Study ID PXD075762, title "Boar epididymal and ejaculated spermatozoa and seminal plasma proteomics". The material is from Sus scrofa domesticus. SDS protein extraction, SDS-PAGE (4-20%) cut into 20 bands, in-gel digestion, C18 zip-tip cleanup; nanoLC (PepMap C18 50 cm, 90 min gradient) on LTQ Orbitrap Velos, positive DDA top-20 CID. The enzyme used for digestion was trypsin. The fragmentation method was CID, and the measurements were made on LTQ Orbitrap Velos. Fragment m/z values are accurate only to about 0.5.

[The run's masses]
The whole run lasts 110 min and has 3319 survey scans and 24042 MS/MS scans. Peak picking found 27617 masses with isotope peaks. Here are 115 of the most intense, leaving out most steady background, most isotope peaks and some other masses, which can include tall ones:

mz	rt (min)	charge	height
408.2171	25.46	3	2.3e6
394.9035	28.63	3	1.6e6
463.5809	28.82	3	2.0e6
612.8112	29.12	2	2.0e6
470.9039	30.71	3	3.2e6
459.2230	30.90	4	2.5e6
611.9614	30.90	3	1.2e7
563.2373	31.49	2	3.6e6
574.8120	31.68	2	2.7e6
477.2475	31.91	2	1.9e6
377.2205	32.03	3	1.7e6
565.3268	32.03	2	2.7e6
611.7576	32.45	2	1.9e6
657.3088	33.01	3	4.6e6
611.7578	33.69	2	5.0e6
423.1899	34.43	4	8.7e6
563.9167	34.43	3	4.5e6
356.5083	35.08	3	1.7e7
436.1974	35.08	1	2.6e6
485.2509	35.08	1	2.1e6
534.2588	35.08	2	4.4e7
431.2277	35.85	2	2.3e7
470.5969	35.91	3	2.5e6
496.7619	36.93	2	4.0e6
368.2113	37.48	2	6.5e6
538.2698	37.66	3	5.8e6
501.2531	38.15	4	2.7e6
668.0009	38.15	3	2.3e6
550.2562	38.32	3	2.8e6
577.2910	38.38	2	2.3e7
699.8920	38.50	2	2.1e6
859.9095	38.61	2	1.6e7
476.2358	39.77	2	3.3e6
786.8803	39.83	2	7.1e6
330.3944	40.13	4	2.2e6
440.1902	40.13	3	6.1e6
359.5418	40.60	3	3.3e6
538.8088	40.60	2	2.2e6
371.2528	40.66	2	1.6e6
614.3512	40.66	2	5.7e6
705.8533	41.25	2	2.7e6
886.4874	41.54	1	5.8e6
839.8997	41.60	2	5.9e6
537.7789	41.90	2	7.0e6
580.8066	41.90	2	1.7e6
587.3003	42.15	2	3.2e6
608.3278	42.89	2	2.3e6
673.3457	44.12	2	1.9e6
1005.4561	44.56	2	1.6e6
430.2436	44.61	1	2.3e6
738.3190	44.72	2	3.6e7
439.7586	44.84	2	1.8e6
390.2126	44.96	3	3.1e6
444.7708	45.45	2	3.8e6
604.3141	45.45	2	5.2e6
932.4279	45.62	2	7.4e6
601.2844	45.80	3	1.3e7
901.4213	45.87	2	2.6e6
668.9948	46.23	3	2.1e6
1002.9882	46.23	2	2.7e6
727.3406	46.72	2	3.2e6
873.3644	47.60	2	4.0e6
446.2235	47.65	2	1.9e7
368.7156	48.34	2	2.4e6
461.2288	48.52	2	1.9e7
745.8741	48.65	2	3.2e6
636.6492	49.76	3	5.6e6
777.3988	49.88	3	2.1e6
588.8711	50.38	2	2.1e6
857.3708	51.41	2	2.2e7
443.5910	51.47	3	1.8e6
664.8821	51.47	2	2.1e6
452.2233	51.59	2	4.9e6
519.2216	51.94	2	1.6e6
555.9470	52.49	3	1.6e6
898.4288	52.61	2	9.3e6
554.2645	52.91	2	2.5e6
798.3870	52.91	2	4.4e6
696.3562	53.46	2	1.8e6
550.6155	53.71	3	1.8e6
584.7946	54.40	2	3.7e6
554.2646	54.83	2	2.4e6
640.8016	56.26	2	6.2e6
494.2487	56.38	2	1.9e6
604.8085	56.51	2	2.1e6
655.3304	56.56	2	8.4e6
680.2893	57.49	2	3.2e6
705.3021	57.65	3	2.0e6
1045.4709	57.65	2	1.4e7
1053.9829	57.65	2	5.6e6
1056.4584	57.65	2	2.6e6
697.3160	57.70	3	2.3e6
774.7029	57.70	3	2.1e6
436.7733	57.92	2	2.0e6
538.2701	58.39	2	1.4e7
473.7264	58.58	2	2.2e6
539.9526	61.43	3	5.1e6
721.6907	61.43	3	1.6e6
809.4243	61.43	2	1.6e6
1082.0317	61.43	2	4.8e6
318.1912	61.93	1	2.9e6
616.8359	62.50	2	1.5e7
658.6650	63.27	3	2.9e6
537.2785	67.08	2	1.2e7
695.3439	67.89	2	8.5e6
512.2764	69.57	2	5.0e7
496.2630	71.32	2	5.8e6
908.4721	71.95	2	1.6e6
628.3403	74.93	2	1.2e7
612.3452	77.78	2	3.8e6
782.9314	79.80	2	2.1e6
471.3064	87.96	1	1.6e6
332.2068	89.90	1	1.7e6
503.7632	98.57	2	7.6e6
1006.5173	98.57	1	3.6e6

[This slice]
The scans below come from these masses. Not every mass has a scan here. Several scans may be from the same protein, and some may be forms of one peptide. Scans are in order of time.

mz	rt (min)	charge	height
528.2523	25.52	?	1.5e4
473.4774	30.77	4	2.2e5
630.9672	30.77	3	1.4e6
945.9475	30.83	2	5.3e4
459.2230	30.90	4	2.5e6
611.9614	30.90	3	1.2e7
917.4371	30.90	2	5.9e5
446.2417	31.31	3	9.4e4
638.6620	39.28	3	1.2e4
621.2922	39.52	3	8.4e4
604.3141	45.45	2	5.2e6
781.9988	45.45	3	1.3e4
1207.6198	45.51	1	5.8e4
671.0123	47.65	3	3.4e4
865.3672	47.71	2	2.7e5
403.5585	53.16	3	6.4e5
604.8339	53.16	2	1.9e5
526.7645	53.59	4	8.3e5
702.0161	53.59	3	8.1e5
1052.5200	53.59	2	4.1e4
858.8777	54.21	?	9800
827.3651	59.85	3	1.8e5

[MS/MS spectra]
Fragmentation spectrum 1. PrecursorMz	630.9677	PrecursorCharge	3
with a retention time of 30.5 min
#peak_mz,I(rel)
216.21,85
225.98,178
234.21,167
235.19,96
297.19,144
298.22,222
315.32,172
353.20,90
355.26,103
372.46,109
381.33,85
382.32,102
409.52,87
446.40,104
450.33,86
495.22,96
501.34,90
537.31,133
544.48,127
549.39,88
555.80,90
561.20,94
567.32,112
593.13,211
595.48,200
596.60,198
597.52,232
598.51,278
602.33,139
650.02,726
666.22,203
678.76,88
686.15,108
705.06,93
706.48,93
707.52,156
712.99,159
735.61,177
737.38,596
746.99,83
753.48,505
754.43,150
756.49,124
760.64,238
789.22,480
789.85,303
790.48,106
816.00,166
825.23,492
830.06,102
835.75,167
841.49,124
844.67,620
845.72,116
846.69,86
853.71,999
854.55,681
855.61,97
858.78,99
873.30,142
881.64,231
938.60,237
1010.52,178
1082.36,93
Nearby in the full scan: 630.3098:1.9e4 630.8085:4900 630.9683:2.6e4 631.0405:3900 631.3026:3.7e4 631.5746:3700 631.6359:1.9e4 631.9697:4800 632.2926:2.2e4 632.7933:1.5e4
Peak identities: no assignments
Leading candidate: no reliable match

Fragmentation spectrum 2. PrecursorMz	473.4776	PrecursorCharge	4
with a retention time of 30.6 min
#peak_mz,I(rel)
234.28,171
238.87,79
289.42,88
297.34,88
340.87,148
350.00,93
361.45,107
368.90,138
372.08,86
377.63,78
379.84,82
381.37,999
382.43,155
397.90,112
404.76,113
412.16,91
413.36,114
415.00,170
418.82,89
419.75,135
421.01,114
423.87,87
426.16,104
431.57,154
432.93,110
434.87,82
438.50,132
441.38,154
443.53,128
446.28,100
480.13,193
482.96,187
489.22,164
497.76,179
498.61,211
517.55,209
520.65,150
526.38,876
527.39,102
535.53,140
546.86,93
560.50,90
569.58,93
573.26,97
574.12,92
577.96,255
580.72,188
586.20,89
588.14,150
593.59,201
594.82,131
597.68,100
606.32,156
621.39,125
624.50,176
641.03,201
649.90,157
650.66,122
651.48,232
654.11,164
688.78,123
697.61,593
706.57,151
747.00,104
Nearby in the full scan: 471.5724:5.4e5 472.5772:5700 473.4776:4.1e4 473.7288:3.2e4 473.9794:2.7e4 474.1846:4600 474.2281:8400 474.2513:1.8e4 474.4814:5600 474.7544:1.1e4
Peak identities:
234.28: y2 +SK
381.37: y3 +F
624.50: y6 +GSV
377.63: y7^2 +E
441.38: y8^2 +K
577.96: y10^2 +C[Carbamidomethyl]I
621.39: y11^2 +S
706.57: b12^2
697.61: b12-H2O^2
382.43: y3 isotope
Leading candidate: GK[Carbamidomethyl]EYDSC[Carbamidomethyl]IKEGSVFSK (prob. 0.45); or GKE[Carbamidomethyl]YDSC[Carbamidomethyl]IKEGSVFSK (prob. 0.15); or GKEYDSC[Carbamidomethyl]IK[Carbamidomethyl]EGSVFSK (prob. 0.05); or GKEYD[Carbamidomethyl]SC[Carbamidomethyl]IKEGSVFSK (prob. 0.05)
The doubt is over which residue is modified.

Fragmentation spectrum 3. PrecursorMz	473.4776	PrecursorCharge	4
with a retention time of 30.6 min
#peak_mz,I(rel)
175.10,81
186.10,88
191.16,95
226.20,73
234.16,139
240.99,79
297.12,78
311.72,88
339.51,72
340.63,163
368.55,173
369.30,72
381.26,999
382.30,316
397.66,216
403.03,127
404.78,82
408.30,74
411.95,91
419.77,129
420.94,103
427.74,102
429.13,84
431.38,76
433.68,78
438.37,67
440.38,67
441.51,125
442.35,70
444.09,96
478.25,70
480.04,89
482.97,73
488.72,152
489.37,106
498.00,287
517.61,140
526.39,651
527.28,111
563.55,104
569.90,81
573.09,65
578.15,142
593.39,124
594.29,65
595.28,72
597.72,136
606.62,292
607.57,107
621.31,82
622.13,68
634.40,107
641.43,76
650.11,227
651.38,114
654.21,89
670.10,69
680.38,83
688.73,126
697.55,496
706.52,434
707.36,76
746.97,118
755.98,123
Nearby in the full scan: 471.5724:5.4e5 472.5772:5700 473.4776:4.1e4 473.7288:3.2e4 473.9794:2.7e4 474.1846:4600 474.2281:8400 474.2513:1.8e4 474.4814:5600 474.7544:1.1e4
Peak identities:
234.16: y2 +SK
381.26: y3 +F
606.62: y10^2
650.11: y11^2 +S
186.10: b2 +GK
478.25: b4 +EY
593.39: b5 +D
680.38: b6 +S
569.90: b9^2 +C[Carbamidomethyl]IK[Carbamidomethyl]
634.40: b10^2 +E
706.52: b12^2 +GS
755.98: b13^2 +V
697.55: b12-H2O^2
526.39: y9^2 or y13^3
382.30: y3 isotope
594.29: b5 isotope
Leading candidate: GKEYDSC[Carbamidomethyl]IK[Carbamidomethyl]EGSVFSK (prob. 0.55); or GKEYDSC[Carbamidomethyl]IKE[Carbamidomethyl]GSVFSK (prob. 0.10); or GKEYD[Carbamidomethyl]SC[Carbamidomethyl]IKEGSVFSK (prob. 0.05)
The doubt is over which residue is modified.

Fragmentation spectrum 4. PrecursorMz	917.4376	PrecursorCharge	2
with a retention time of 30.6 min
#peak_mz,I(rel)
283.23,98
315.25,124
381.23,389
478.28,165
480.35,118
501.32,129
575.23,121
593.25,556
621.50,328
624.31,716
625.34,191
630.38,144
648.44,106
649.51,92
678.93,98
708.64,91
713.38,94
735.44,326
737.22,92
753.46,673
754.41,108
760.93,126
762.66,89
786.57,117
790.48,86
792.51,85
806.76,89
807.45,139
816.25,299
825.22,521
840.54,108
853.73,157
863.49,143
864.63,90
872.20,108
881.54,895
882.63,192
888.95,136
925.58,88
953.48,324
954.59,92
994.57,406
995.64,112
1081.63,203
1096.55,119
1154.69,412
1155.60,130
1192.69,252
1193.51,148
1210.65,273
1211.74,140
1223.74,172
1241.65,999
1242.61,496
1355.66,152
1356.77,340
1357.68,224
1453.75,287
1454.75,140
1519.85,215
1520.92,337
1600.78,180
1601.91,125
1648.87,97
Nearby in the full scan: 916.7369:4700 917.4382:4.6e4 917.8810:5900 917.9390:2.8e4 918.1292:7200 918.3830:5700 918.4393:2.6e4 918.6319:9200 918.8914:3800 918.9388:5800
Peak identities:
381.23: y3 +FSK
480.35: y4 +V
624.31: y6 +GS
753.46: y7 +E
881.54: y8 +K
994.57: y9 +I
1154.69: y10 +C[Carbamidomethyl]
1241.65: y11 +S
621.50: y11^2
1356.77: y12 +D
678.93: y12^2
1519.85: y13 +Y
1648.87: y14 +E
825.22: y14^2
888.95: y15^2 +K
315.25: b3 +GKE
478.28: b4 +Y
593.25: b5 +D
840.54: b7 +SC[Carbamidomethyl]
953.48: b8 +I
1081.63: b9 +K
1210.65: b10 +E
1453.75: b13 +GSV
1600.78: b14 +F
735.44: y7-H2O
863.49: y8-H2O
575.23: b5-H2O
1192.69: b10-H2O
625.34: y6 isotope
754.41: y7 isotope
864.63: y8-H2O isotope
882.63: y8 isotope
954.59: b8 isotope
995.64: y9 isotope
1155.60: y10 isotope
1193.51: b10-H2O isotope
1211.74: b10 isotope
1242.61: y11 isotope
1357.68: y12 isotope
1454.75: b13 isotope
1601.91: b14 isotope
Leading candidate: GKEYDSC[Carbamidomethyl]IKEGSVFSK (prob. 0.99)

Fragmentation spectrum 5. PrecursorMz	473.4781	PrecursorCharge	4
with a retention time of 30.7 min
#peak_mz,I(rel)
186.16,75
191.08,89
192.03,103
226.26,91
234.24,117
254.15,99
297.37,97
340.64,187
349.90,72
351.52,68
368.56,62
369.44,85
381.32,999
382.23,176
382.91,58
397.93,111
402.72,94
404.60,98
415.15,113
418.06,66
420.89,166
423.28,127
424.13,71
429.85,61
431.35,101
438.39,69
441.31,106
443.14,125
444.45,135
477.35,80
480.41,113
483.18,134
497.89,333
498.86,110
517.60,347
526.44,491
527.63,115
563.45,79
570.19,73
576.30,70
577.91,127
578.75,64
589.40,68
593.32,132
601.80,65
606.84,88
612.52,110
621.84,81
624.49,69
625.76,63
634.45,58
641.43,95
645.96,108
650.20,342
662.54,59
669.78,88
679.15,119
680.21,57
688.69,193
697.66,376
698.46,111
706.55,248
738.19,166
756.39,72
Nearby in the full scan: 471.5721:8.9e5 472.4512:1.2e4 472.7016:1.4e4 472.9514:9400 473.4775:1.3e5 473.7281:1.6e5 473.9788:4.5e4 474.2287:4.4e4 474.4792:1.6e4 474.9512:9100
Peak identities:
234.24: y2 +SK
381.32: y3 +F
480.41: y4 +V
624.49: y6 +GS
650.20: y11^2
186.16: b2 +GK
593.32: b5 +EYD
420.89: b7^2 +SC[Carbamidomethyl]
477.35: b8^2 +I
634.45: b10^2 +K[Carbamidomethyl]E
706.55: b12^2 +GS
517.60: y9-H2O^2
576.30: b5-NH3
697.66: b12-H2O^2
297.37: b5^2 or b3-H2O
526.44: y9^2 or y13^3
382.23: y3 isotope
Leading candidate: GKEYDSC[Carbamidomethyl]IK[Carbamidomethyl]EGSVFSK (prob. 0.45); or GKEYDSC[Carbamidomethyl]IKE[Carbamidomethyl]GSVFSK (prob. 0.15); or GK[Carbamidomethyl]EYDSC[Carbamidomethyl]IKEGSVFSK (prob. 0.05)
The doubt is over which residue is modified.

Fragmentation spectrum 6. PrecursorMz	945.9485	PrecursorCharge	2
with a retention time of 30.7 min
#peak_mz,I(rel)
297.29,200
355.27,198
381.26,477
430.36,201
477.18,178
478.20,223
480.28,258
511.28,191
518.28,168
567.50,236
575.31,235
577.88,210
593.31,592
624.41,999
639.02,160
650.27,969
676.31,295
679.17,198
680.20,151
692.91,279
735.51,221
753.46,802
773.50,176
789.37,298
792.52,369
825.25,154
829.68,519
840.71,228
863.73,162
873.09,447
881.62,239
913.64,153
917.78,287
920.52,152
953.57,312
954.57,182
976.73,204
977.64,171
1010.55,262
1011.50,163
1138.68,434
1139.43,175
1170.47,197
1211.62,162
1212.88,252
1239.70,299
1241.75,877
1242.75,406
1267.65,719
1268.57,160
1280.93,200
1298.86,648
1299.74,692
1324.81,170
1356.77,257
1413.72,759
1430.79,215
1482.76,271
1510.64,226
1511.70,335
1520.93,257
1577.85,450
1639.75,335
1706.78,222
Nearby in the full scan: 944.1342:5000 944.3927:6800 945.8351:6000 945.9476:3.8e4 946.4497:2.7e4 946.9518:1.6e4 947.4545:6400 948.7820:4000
Compared with scan 4, this peptide measures about 57.02 Da heavier. Shared peaks include that scan's b4, b5, b8, y3, y4, y6 and y7. Shifted by that mass: scan 4's b9 to 1138.68, b10 to 1267.65, b13 to 1510.64, y10 to 1211.62, y11 to 1298.86.
Peak identities:
381.26: y3 +FSK
480.28: y4 +V
567.50: y5 +S
624.41: y6 +G
753.46: y7 +E
1211.62: y10 +C[Carbamidomethyl]IK[Carbamidomethyl]
1298.86: y11 +S
650.27: y11^2
1413.72: y12 +D
917.78: y15^2 +KEY
478.20: b4
593.31: b5 +D
953.57: b8 +SC[Carbamidomethyl]I
1138.68: b9 +K[Carbamidomethyl]
1267.65: b10 +E
1510.64: b13 +GSV
829.68: b14^2 +F
873.09: b15^2 +S
735.51: y7-H2O
920.52: y8-H2O
297.29: b3-H2O
575.31: b5-H2O
1639.75: b14-H2O
1482.76: a13
954.57: b8 isotope
1268.57: b10 isotope
Leading candidate: GKEYDSC[Carbamidomethyl]IK[Carbamidomethyl]EGSVFSK (prob. 0.50); or GKEYD[Carbamidomethyl]SC[Carbamidomethyl]IKEGSVFSK (prob. 0.10); or GK[Carbamidomethyl]EYDSC[Carbamidomethyl]IKEGSVFSK (prob. 0.05)
The doubt is over which residue is modified.

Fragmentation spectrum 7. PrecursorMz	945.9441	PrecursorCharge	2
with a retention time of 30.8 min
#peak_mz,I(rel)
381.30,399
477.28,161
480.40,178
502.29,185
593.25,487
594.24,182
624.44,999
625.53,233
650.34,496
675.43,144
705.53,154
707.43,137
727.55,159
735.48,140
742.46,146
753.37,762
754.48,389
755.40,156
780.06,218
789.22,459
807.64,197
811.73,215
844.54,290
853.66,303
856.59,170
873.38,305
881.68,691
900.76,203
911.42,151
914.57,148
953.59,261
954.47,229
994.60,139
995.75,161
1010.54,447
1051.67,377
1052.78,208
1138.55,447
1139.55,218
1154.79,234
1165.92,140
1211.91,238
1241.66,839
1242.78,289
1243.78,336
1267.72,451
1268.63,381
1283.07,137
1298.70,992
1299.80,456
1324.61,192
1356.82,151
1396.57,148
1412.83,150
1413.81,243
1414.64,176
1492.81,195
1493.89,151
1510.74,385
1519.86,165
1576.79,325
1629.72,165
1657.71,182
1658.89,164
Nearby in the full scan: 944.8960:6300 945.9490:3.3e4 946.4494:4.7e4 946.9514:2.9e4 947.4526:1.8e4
Relative to scan 4, this peptide measures about 57.01 Da heavier. The peaks in common include scan 4's y3, y4, y6, y7, y8, y9, y10 and y11. Moved by the same mass: that scan's b5 to 650.34, b8 to 1010.54, b9 to 1138.55, b10 to 1267.72, b13 to 1510.74.
Peak identities:
381.30: y3 +FSK
480.40: y4 +V
624.44: y6 +GS
753.37: y7 +E
881.68: y8 +K
994.60: y9 +I
1154.79: y10 +C[Carbamidomethyl]
1241.66: y11 +S
1413.81: y12 +D[Carbamidomethyl]
707.43: y12^2
1576.79: y13 +Y
789.22: y13^2
853.66: y14^2 +E
650.34: b5
1010.54: b8 +SC[Carbamidomethyl]I
1138.55: b9 +K
1267.72: b10 +E
1324.61: b11 +G
1510.74: b13 +SV
1657.71: b14 +F
735.48: y7-H2O
780.06: y13-H2O^2
1492.81: b13-H2O
625.53: y6 isotope
754.48: y7 isotope
1139.55: b9 isotope
1242.78: y11 isotope
1268.63: b10 isotope
1414.64: y12 isotope
1493.89: b13-H2O isotope
1658.89: b14 isotope
Leading candidate: GKEYD[Carbamidomethyl]SC[Carbamidomethyl]IKEGSVFSK (prob. 0.65)

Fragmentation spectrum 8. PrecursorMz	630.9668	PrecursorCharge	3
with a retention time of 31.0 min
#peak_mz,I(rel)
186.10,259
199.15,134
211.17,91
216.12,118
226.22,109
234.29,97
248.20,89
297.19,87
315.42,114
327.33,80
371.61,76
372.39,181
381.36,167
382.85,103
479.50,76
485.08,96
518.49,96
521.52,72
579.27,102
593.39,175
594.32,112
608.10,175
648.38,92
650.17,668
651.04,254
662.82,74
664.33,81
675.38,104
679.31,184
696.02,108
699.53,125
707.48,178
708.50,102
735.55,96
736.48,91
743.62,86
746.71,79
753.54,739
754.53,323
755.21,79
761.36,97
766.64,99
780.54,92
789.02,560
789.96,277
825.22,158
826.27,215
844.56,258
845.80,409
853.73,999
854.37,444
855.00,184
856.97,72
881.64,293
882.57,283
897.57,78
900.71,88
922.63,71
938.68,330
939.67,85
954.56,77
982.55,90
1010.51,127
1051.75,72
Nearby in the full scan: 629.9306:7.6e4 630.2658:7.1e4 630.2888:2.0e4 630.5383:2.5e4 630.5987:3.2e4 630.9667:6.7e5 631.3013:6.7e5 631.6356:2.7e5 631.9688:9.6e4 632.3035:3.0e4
Peak identities:
234.29: y2 +SK
381.36: y3 +F
753.54: y7
938.68: y8 +K[Carbamidomethyl]
1051.75: y9 +I
650.17: y11^2 +SC[Carbamidomethyl]
707.48: y12^2 +D
789.02: y13^2 +Y
853.73: y14^2 +E
186.10: b2 +GK
315.42: b3 +E
593.39: b5 +YD
662.82: b11^2
297.19: b5^2 or b3-H2O
754.53: y7 isotope
939.67: y8 isotope
Leading candidate: GKEYDSC[Carbamidomethyl]IK[Carbamidomethyl]EGSVFSK (prob. 0.35); or GKEYD[Carbamidomethyl]SC[Carbamidomethyl]IKEGSVFSK (prob. 0.30)
The doubt is over which residue is modified.

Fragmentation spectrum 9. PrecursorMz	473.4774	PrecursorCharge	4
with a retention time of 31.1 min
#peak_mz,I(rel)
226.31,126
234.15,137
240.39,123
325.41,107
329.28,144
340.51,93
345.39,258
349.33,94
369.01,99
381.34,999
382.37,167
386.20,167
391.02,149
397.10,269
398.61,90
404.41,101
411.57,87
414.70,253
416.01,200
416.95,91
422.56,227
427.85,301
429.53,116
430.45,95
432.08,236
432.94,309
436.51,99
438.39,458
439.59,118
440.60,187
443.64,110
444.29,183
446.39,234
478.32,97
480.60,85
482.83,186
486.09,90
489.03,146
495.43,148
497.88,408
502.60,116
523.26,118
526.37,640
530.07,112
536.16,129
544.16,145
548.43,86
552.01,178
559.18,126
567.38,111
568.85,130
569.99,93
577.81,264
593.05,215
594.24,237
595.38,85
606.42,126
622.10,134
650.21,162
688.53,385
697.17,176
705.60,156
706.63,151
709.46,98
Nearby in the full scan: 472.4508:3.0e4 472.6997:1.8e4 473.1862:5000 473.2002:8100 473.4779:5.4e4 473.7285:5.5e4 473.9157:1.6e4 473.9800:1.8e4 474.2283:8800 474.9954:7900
Peak identities: no assignments
Leading candidate: not identified

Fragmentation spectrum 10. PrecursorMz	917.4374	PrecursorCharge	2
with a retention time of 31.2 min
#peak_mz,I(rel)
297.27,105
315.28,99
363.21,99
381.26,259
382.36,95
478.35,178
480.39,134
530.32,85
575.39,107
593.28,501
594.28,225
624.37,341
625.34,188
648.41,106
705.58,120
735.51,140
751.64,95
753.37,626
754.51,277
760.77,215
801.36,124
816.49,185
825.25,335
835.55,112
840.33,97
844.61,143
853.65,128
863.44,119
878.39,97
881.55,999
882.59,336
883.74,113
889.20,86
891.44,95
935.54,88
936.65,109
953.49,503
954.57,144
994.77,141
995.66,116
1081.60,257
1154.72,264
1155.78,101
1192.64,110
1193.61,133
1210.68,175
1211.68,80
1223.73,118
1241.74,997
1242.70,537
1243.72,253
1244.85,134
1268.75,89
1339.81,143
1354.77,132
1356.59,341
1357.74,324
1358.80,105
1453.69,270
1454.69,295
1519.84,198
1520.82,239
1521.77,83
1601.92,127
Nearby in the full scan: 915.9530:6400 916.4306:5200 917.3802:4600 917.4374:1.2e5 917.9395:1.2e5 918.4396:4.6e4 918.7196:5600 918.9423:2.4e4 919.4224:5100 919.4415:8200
Same precursor as scan 4. The peaks in common include scan 4's y8, y9, y10, y11, y12, y13, y14^2 and y15^2.
Peak identities:
381.26: y3 +FSK
480.39: y4 +V
624.37: y6 +GS
753.37: y7 +E
881.55: y8 +K
994.77: y9 +I
1154.72: y10 +C[Carbamidomethyl]
1241.74: y11 +S
1356.59: y12 +D
1519.84: y13 +Y
825.25: y14^2 +E
889.20: y15^2 +K
315.28: b3 +GKE
478.35: b4 +Y
593.28: b5 +D
840.33: b7 +SC[Carbamidomethyl]
953.49: b8 +I
1081.60: b9 +K
1210.68: b10 +E
1354.77: b12 +GS
1453.69: b13 +V
844.61: b15^2 +FS
735.51: y7-H2O
297.27: b3-H2O
575.39: b5-H2O
935.54: b8-H2O
1192.64: b10-H2O
1193.61: b10-NH3
382.36: y3 isotope
594.28: b5 isotope
754.51: y7 isotope
882.59: y8 isotope
954.57: b8 isotope
1155.78: y10 isotope
1211.68: b10 isotope
1242.70: y11 isotope
1357.74: y12 isotope
1454.69: b13 isotope
Leading candidate: GKEYDSC[Carbamidomethyl]IKEGSVFSK (prob. 0.99)

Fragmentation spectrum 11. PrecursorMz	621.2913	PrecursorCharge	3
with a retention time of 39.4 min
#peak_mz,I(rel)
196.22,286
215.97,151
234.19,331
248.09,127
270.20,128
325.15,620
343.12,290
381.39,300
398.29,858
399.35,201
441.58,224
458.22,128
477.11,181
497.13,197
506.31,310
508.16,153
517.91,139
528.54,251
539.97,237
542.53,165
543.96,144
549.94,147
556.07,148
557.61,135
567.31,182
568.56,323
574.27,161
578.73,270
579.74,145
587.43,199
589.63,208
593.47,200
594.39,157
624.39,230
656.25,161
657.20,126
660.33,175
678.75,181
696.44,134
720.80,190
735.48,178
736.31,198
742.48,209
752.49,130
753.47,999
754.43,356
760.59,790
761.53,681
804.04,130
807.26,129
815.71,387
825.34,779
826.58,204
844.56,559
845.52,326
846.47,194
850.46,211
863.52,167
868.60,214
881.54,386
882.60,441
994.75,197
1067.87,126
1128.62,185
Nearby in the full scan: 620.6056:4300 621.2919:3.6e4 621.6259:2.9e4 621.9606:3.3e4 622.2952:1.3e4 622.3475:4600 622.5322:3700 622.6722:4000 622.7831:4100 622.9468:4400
Relative to scan 4, the neutral mass is about 27.99 Da heavier. The peaks in common include scan 4's y3, y6, y7, y8, y9, y12^2 and y14^2. Shifted by that mass: that scan's b3 to 343.12, b4 to 506.31.
Peak identities:
234.19: y2 +SK
381.39: y3 +F
567.31: y5 +SV
624.39: y6 +G
753.47: y7 +E
881.54: y8 +K
441.58: y8^2
994.75: y9 +I
678.75: y12^2 +DSC[Carbamidomethyl]
760.59: y13^2 +Y
825.34: y14^2 +E
343.12: b3 +[Formyl]-GKE
506.31: b4 +Y
735.48: y7-H2O
863.52: y8-H2O
196.22: b2-H2O
754.43: y7 isotope
Leading candidate: [Formyl]-GKEYDSC[Carbamidomethyl]IKEGSVFSK (prob. 0.85)

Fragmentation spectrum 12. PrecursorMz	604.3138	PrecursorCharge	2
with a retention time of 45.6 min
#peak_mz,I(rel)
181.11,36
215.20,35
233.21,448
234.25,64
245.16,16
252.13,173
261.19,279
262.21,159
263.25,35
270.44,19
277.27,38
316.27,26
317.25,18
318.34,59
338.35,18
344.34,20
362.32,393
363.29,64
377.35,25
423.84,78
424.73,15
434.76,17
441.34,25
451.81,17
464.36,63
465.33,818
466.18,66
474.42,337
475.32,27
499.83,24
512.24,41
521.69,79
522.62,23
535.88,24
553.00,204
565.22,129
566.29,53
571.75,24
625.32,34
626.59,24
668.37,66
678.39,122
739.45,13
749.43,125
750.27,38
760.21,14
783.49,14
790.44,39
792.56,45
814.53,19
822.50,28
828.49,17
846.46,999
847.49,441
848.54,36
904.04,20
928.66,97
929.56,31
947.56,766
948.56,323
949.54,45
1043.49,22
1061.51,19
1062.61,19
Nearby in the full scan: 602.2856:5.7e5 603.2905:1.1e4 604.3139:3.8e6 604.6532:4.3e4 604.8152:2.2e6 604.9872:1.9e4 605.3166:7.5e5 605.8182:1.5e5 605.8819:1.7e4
Peak identities:
262.21: y2 +DK
377.35: y3 +D
464.36: y4 +S
565.22: y5 +T
678.39: y6 +I
749.43: y7 +A
846.46: y8 +P
423.84: y8^2
947.56: y9 +T
474.42: y9^2
261.19: b2 +FL
362.32: b3 +T
828.49: y8-H2O
465.33: y9-H2O^2
441.34: b4-H2O
512.24: b5-H2O
625.32: b6-H2O
928.66: b9-H2O
233.21: a2
363.29: b3 isotope
566.29: y5 isotope
750.27: y7 isotope
847.49: y8 isotope
948.56: y9 isotope
Leading candidate: FLTPAITSDDK (prob. 0.99)

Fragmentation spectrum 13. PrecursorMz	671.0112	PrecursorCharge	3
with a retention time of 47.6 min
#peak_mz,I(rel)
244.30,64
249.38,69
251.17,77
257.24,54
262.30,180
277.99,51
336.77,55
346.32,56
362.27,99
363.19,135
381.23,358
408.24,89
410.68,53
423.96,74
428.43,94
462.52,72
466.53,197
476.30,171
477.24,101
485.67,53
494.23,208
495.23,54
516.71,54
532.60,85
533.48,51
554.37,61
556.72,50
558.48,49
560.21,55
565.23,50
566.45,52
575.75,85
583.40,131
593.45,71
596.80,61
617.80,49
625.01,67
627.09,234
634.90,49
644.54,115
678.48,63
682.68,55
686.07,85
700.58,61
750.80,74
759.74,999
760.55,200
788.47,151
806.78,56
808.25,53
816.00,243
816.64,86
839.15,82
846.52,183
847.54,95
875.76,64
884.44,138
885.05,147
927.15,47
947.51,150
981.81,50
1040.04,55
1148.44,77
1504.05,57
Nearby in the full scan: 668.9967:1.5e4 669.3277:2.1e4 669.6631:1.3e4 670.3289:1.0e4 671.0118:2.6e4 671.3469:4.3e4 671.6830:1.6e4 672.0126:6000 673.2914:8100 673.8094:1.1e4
Against scan 12, the neutral mass is about 803.40 Da heavier. The peaks in common include scan 12's y2, y5, y6, y8, y8^2 and y9.
Peak identities:
262.30: y2 +DK
565.23: y5 +TSD
678.48: y6 +I
846.52: y8 +PA
423.96: y8^2
947.51: y9 +T
682.68: y12^2 +RFL
759.74: y14^2 +PG
816.00: y15^2 +L
884.44: y16^2 +H
381.23: b3 +DQH
494.23: b4 +L
583.40: b10^2
363.19: b3-H2O
476.30: b4-H2O or b8^2
495.23: b4 isotope
847.54: y8 isotope
Leading candidate: DQHLPGRFLTPAITSDDK (prob. 0.99)

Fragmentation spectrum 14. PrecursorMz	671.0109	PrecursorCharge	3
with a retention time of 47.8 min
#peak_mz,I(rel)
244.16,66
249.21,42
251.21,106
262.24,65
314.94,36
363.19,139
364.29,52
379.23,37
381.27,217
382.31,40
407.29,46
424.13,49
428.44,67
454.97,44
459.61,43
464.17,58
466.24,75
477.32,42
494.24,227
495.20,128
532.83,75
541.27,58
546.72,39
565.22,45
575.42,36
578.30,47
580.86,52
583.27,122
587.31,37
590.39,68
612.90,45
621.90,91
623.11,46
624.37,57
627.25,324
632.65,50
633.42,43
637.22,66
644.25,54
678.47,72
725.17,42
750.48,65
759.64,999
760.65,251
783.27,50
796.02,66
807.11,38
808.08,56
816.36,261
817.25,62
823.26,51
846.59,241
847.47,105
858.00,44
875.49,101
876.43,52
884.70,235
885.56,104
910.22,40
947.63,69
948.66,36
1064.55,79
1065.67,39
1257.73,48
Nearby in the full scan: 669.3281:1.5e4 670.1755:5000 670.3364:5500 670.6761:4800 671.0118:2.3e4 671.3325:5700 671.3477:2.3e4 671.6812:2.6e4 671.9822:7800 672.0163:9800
Same precursor as scan 13 and at about the same time. Recurring here: scan 13's y2, y5, y6, y8, y9, y14^2, y15^2 and y16^2.
Peak identities:
262.24: y2 +DK
464.17: y4 +SD
565.22: y5 +T
678.47: y6 +I
846.59: y8 +PA
947.63: y9 +T
759.64: y14^2
816.36: y15^2 +L
884.70: y16^2 +H
381.27: b3 +DQH
494.24: b4 +L
1064.55: b9
583.27: b10^2 +T
363.19: b3-H2O
875.49: b16^2 or y16-H2O^2
382.31: b3 isotope
847.47: y8 isotope
1065.67: b9 isotope
Leading candidate: DQHLPGRFLTPAITSDDK (prob. 0.99)

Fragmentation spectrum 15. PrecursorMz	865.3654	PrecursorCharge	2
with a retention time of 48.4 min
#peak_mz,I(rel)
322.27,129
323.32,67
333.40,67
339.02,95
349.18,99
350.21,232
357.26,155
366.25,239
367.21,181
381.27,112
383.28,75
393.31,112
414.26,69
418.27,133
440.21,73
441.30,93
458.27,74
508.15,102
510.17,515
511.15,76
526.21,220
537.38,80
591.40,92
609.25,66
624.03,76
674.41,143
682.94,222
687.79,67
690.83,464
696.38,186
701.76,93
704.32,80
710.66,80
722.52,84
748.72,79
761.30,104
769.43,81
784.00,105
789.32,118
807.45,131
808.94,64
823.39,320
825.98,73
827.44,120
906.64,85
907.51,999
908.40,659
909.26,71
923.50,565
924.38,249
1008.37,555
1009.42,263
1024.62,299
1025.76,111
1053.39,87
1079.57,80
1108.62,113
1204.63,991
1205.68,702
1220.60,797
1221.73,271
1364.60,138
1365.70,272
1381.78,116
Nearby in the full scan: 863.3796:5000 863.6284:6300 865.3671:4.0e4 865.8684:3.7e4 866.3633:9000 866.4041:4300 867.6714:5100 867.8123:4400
Peak identities:
418.27: y3 +QDR
696.38: y5 +YD
907.51: y7 +PN
1008.37: y8 +T
1204.63: y10 +PV
1364.60: y11 +C[Carbamidomethyl]
682.94: y11^2
784.00: y12^2 +W[Oxidation]
366.25: b2 +YW[Oxidation]
526.21: b3 +C[Carbamidomethyl]
823.39: b6 +PVT
349.18: b2-NH3
508.15: b3-H2O
704.32: b5-H2O
908.40: y7 isotope
1009.42: y8 isotope
1205.68: y10 isotope
Leading candidate: YW[Oxidation]C[Carbamidomethyl]PVTPNYDQDR (prob. 0.70)

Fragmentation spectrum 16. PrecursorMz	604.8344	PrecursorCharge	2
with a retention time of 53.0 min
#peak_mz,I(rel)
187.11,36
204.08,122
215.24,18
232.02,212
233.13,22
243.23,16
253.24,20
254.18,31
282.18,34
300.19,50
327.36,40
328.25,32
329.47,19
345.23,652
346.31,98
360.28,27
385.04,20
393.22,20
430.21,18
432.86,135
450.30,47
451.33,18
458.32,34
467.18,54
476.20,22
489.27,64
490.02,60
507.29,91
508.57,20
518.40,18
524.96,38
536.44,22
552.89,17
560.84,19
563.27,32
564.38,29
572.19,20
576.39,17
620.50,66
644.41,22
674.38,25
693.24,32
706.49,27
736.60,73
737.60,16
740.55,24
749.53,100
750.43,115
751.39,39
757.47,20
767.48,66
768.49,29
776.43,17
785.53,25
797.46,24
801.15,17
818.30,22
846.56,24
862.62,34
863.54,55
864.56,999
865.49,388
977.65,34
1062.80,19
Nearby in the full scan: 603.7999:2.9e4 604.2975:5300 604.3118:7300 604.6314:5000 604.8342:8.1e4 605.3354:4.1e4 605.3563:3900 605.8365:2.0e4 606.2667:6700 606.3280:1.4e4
Peak identities:
360.28: y3 +RGK
507.29: y4 +F
620.50: y5 +I
767.48: y6 +F
864.56: y7 +P
432.86: y7^2
977.65: y8 +L
524.96: y9^2 +A
232.02: b2 +C[Carbamidomethyl]A
345.23: b3 +L
187.11: y2-NH3
749.53: y6-H2O
750.43: y6-NH3
846.56: y7-H2O
674.38: a6
204.08: a2 or y2
751.39: y6-NH3 isotope
768.49: y6 isotope
865.49: y7 isotope
Leading candidate: C[Carbamidomethyl]ALPFIFRGK (prob. 0.99)

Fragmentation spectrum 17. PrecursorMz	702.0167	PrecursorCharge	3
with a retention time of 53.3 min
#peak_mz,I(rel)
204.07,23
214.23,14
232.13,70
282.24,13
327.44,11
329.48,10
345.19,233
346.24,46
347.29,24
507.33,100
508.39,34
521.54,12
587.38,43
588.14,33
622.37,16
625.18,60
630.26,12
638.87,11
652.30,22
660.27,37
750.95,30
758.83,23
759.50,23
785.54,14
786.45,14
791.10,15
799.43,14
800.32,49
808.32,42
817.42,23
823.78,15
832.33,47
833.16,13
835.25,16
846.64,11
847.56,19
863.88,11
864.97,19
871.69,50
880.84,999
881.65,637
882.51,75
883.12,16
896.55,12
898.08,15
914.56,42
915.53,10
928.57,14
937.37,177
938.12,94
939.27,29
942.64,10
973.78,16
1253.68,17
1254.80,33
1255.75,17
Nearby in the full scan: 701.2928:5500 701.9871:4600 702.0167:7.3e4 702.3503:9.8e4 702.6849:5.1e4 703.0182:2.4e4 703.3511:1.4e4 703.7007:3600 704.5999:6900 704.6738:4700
Against scan 16, the neutral mass is about 895.37 Da heavier. Recurring here: that scan's b2 and b3. Moved by the same mass, divided by the ion's charge: that scan's y7^2 to 880.84 (y14^2 here).
Peak identities:
507.33: y4
758.83: y12^2
880.84: y14^2 +PF
937.37: y15^2 +L
625.18: y15^3
232.13: b2 +C[Carbamidomethyl]A
345.19: b3 +L
660.27: b11^2
871.69: y14-H2O^2
204.07: a2
508.39: y4 isotope
Leading candidate: C[Carbamidomethyl]ALPFIFRGKEYDSC[Carbamidomethyl]IK (prob. 0.99)

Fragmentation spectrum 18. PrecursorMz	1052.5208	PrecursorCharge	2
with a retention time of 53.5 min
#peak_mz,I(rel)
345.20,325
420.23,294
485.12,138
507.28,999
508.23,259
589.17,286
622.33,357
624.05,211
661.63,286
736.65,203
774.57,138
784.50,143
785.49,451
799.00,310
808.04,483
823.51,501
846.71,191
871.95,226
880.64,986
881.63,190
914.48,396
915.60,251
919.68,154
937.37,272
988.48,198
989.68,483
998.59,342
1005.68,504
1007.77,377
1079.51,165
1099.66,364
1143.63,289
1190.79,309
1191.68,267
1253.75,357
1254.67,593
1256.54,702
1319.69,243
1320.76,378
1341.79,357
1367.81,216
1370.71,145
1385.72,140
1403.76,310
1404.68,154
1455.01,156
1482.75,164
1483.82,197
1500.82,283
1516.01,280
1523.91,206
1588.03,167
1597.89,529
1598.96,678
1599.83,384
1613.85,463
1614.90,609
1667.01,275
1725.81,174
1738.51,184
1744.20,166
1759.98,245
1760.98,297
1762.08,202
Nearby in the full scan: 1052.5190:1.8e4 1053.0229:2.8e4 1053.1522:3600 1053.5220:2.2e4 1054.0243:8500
Same neutral mass as scan 17, at another charge and at about the same time. The peaks in common include that scan's b3, y4, y14^2 and y15^2.
Peak identities:
420.23: y3 +C[Carbamidomethyl]IK
507.28: y4 +S
622.33: y5 +D
785.49: y6 +Y
914.48: y7 +E
1099.66: y9 +GK
1516.01: y12 +IFR
1759.98: y14 +PF
880.64: y14^2
937.37: y15^2 +L
345.20: b3 +C[Carbamidomethyl]AL
589.17: b5 +PF
1005.68: b8 +IFR
1190.79: b10 +GK
1319.69: b11 +E
1482.75: b12 +Y
1597.89: b13 +D
1385.72: y11-NH3
988.48: b8-NH3
1667.01: b14-H2O
508.23: y4 isotope
915.60: y7 isotope
1191.68: b10 isotope
1760.98: y14 isotope
Leading candidate: C[Carbamidomethyl]ALPFIFRGKEYDSC[Carbamidomethyl]IK (prob. 0.99)

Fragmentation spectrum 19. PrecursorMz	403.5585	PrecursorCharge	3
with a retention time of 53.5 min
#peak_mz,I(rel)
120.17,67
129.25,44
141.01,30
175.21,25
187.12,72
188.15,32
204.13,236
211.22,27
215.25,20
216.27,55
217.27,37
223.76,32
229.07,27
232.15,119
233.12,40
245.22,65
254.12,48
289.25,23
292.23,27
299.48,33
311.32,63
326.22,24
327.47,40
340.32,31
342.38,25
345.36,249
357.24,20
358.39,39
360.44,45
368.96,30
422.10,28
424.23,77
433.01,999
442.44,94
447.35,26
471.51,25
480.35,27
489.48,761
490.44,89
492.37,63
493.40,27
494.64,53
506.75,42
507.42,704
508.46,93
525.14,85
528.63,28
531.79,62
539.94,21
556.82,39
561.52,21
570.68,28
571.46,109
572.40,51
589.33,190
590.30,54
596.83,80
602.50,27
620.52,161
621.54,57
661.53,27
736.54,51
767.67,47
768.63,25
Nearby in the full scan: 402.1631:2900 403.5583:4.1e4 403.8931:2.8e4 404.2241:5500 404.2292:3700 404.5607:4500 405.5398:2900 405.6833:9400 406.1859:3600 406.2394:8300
The same neutral mass as scan 16, at another charge. Recurring here: scan 16's b2, b3, y3, y4, y5, y6, y7^2 and y9^2.
Peak identities:
360.44: y3 +RGK
507.42: y4 +F
620.52: y5 +I
767.67: y6 +F
433.01: y7^2 +P
489.48: y8^2 +L
525.14: y9^2 +A
232.15: b2 +C[Carbamidomethyl]A
345.36: b3 +L
442.44: b4 +P
589.33: b5 +F
571.46: b5-H2O
204.13: y2 or a2
120.17: imm. F
508.46: y4 isotope
572.40: b5-H2O isotope
590.30: b5 isotope
621.54: y5 isotope
768.63: y6 isotope
Leading candidate: C[Carbamidomethyl]ALPFIFRGK (prob. 0.99)

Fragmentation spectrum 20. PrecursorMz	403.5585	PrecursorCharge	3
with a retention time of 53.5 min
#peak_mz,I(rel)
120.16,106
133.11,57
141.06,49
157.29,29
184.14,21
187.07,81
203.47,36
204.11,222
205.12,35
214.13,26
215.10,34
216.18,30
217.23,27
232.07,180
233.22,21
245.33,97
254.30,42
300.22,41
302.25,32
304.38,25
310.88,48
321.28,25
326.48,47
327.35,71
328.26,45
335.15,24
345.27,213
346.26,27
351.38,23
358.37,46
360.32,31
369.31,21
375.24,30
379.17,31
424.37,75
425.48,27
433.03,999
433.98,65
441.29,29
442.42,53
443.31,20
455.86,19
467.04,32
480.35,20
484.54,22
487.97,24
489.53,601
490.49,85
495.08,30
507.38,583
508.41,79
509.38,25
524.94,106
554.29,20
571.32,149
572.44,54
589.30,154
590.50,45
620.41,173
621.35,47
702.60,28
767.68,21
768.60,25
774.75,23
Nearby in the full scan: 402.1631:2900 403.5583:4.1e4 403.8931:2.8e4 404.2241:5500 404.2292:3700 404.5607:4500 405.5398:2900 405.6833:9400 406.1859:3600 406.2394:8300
The same precursor as scan 19 and at about the same time. Shared peaks include that scan's b3, b5, y3, y4, y5, y7^2, y8^2 and y9^2.
Peak identities:
360.32: y3 +RGK
507.38: y4 +F
620.41: y5 +I
310.88: y5^2
433.03: y7^2 +PF
489.53: y8^2 +L
524.94: y9^2 +A
232.07: b2 +C[Carbamidomethyl]A
345.27: b3 +L
589.30: b5 +PF
187.07: y2-NH3
214.13: b2-H2O
571.32: b5-H2O
133.11: a1
204.11: y2 or a2
120.16: imm. F
508.41: y4 isotope
572.44: b5-H2O isotope
621.35: y5 isotope
Leading candidate: C[Carbamidomethyl]ALPFIFRGK (prob. 0.99)

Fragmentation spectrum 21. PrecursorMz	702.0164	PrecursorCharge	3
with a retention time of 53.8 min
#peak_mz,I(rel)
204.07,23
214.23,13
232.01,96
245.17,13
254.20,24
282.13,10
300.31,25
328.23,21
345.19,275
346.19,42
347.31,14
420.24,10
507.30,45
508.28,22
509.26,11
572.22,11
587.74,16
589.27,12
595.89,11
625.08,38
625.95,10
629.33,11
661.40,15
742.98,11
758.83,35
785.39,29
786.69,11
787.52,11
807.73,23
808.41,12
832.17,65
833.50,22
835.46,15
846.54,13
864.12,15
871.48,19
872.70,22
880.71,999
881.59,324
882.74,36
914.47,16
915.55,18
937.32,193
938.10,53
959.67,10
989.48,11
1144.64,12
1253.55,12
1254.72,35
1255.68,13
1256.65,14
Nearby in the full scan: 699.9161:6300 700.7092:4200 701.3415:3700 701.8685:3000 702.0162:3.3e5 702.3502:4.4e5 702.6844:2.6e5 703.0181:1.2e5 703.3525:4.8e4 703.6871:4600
The same neutral mass as scan 18, at another charge and at about the same time. Recurring here: scan 18's b3, y4, y6, y14^2 and y15^2.
Peak identities:
507.30: y4
254.20: y4^2
785.39: y6 +YD
758.83: y12^2
832.17: y13^2 +F
880.71: y14^2 +P
937.32: y15^2 +L
625.08: y15^3
232.01: b2 +C[Carbamidomethyl]A
345.19: b3 +L
204.07: a2
Leading candidate: C[Carbamidomethyl]ALPFIFRGKEYDSC[Carbamidomethyl]IK (prob. 0.99)

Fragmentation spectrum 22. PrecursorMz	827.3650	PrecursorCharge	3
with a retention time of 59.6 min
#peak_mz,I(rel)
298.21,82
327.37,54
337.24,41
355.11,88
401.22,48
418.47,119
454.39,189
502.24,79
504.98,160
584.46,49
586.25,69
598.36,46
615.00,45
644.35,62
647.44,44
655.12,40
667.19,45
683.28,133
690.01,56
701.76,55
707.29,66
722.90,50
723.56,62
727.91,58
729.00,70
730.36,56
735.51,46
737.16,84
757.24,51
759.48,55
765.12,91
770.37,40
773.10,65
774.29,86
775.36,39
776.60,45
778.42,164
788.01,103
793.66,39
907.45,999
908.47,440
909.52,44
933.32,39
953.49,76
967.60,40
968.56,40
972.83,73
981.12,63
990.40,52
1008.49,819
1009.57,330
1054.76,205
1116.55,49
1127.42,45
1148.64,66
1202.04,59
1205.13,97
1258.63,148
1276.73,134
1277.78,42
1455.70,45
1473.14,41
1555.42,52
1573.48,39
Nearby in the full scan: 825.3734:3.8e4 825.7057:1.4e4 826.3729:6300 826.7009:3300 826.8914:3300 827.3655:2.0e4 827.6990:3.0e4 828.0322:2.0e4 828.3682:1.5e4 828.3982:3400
Peak identities:
418.47: y3 +QDR
907.45: y7
454.39: y7^2
1008.49: y8 +T
504.98: y8^2
683.28: y11^2 +C[Carbamidomethyl]PV
981.12: y15^2
1054.76: y16^2 +F
735.51: b7
1116.55: b9 +YW[Dioxidation]
1276.73: b10 +C[Carbamidomethyl]
737.16: b12^2 +PV
401.22: y3-NH3
355.11: b4-H2O
502.24: b5-H2O
1258.63: b10-H2O
1455.70: b12-NH3
778.42: b13-H2O^2
908.47: y7 isotope
1009.57: y8 isotope
1277.78: b10 isotope
Leading candidate: EGSVFSKYW[Dioxidation]C[Carbamidomethyl]PVTPNYDQDR (prob. 0.40)

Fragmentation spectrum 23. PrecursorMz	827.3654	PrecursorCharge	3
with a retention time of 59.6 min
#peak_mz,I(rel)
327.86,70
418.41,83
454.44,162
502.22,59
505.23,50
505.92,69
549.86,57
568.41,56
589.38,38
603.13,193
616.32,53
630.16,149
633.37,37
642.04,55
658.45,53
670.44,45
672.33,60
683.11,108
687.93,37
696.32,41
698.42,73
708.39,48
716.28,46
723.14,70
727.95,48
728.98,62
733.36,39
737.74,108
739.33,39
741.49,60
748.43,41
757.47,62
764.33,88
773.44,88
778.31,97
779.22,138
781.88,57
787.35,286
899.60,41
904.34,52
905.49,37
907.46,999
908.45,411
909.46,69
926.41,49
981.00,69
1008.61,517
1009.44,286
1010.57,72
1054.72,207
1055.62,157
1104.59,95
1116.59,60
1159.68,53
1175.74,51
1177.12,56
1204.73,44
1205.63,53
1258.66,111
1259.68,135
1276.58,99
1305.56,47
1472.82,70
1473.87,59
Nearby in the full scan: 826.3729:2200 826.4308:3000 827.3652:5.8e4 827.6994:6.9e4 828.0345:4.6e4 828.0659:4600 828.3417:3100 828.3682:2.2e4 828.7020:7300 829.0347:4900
Peak identities:
418.41: y3 +QDR
696.32: y5 +YD
907.46: y7 +PN
454.44: y7^2
1008.61: y8 +T
1204.73: y10 +PV
603.13: y10^2
683.11: y11^2 +C[Carbamidomethyl]
981.00: y15^2
1054.72: y16^2 +F
1116.59: b9
1276.58: b10 +C[Carbamidomethyl]
1472.82: b12 +PV
787.35: b13^2 +T
589.38: b6-H2O
1258.66: b10-H2O
1259.68: b10-NH3
630.16: b10-H2O^2
908.45: y7 isotope
1009.44: y8 isotope
1473.87: b12 isotope
Leading candidate: EGSVFSKYW[Dioxidation]C[Carbamidomethyl]PVTPNYDQDR (prob. 0.40)

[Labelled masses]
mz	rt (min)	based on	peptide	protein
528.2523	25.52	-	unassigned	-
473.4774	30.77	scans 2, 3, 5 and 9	GKEYDSC[Carbamidomethyl]IK[Carbamidomethyl]EGSVFSK (uncertain)	Seminal plasma protein pB1 (P80964), if the peptide is right
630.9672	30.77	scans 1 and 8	GKEYDSC[Carbamidomethyl]IK[Carbamidomethyl]EGSVFSK (only a guess)	Seminal plasma protein pB1 (P80964), if the peptide is right
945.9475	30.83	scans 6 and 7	GKEYD[Carbamidomethyl]SC[Carbamidomethyl]IKEGSVFSK (uncertain)	Seminal plasma protein pB1 (P80964), if the peptide is right
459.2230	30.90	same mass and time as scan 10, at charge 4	GKEYDSC[Carbamidomethyl]IKEGSVFSK	Seminal plasma protein pB1 (P80964)
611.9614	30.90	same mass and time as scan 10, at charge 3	GKEYDSC[Carbamidomethyl]IKEGSVFSK	Seminal plasma protein pB1 (P80964)
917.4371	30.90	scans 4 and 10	GKEYDSC[Carbamidomethyl]IKEGSVFSK	Seminal plasma protein pB1 (P80964)
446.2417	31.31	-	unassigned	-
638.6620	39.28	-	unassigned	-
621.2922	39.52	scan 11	[Formyl]-GKEYDSC[Carbamidomethyl]IKEGSVFSK	Seminal plasma protein pB1 (P80964)
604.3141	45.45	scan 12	FLTPAITSDDK	Seminal plasma protein pB1 (P80964)
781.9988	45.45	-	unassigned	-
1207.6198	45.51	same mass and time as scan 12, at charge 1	FLTPAITSDDK	Seminal plasma protein pB1 (P80964)
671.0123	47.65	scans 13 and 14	DQHLPGRFLTPAITSDDK	Seminal plasma protein pB1 (P80964)
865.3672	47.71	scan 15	YW[Oxidation]C[Carbamidomethyl]PVTPNYDQDR (uncertain)	Seminal plasma protein pB1 (P80964), if the peptide is right
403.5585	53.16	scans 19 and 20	C[Carbamidomethyl]ALPFIFRGK	Seminal plasma protein pB1 (P80964)
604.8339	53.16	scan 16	C[Carbamidomethyl]ALPFIFRGK	Seminal plasma protein pB1 (P80964)
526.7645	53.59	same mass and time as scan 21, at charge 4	C[Carbamidomethyl]ALPFIFRGKEYDSC[Carbamidomethyl]IK	Seminal plasma protein pB1 (P80964)
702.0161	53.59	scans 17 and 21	C[Carbamidomethyl]ALPFIFRGKEYDSC[Carbamidomethyl]IK	Seminal plasma protein pB1 (P80964)
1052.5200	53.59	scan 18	C[Carbamidomethyl]ALPFIFRGKEYDSC[Carbamidomethyl]IK	Seminal plasma protein pB1 (P80964)
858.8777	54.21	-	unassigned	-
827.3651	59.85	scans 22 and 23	EGSVFSKYW[Dioxidation]C[Carbamidomethyl]PVTPNYDQDR (only a guess)	Seminal plasma protein pB1 (P80964), if the peptide is right

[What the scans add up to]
- Scans 4, 10, 11, 12, 13, 14, 16, 17, 18, 19, 20 and 21: 5 peptides of Seminal plasma protein pB1 (P80964). These scans cover residues 26-43 and 89-112 of its 130 residues. Scans 2, 3, 5, 6, 7, 8, 15, 22 and 23 may belong here too.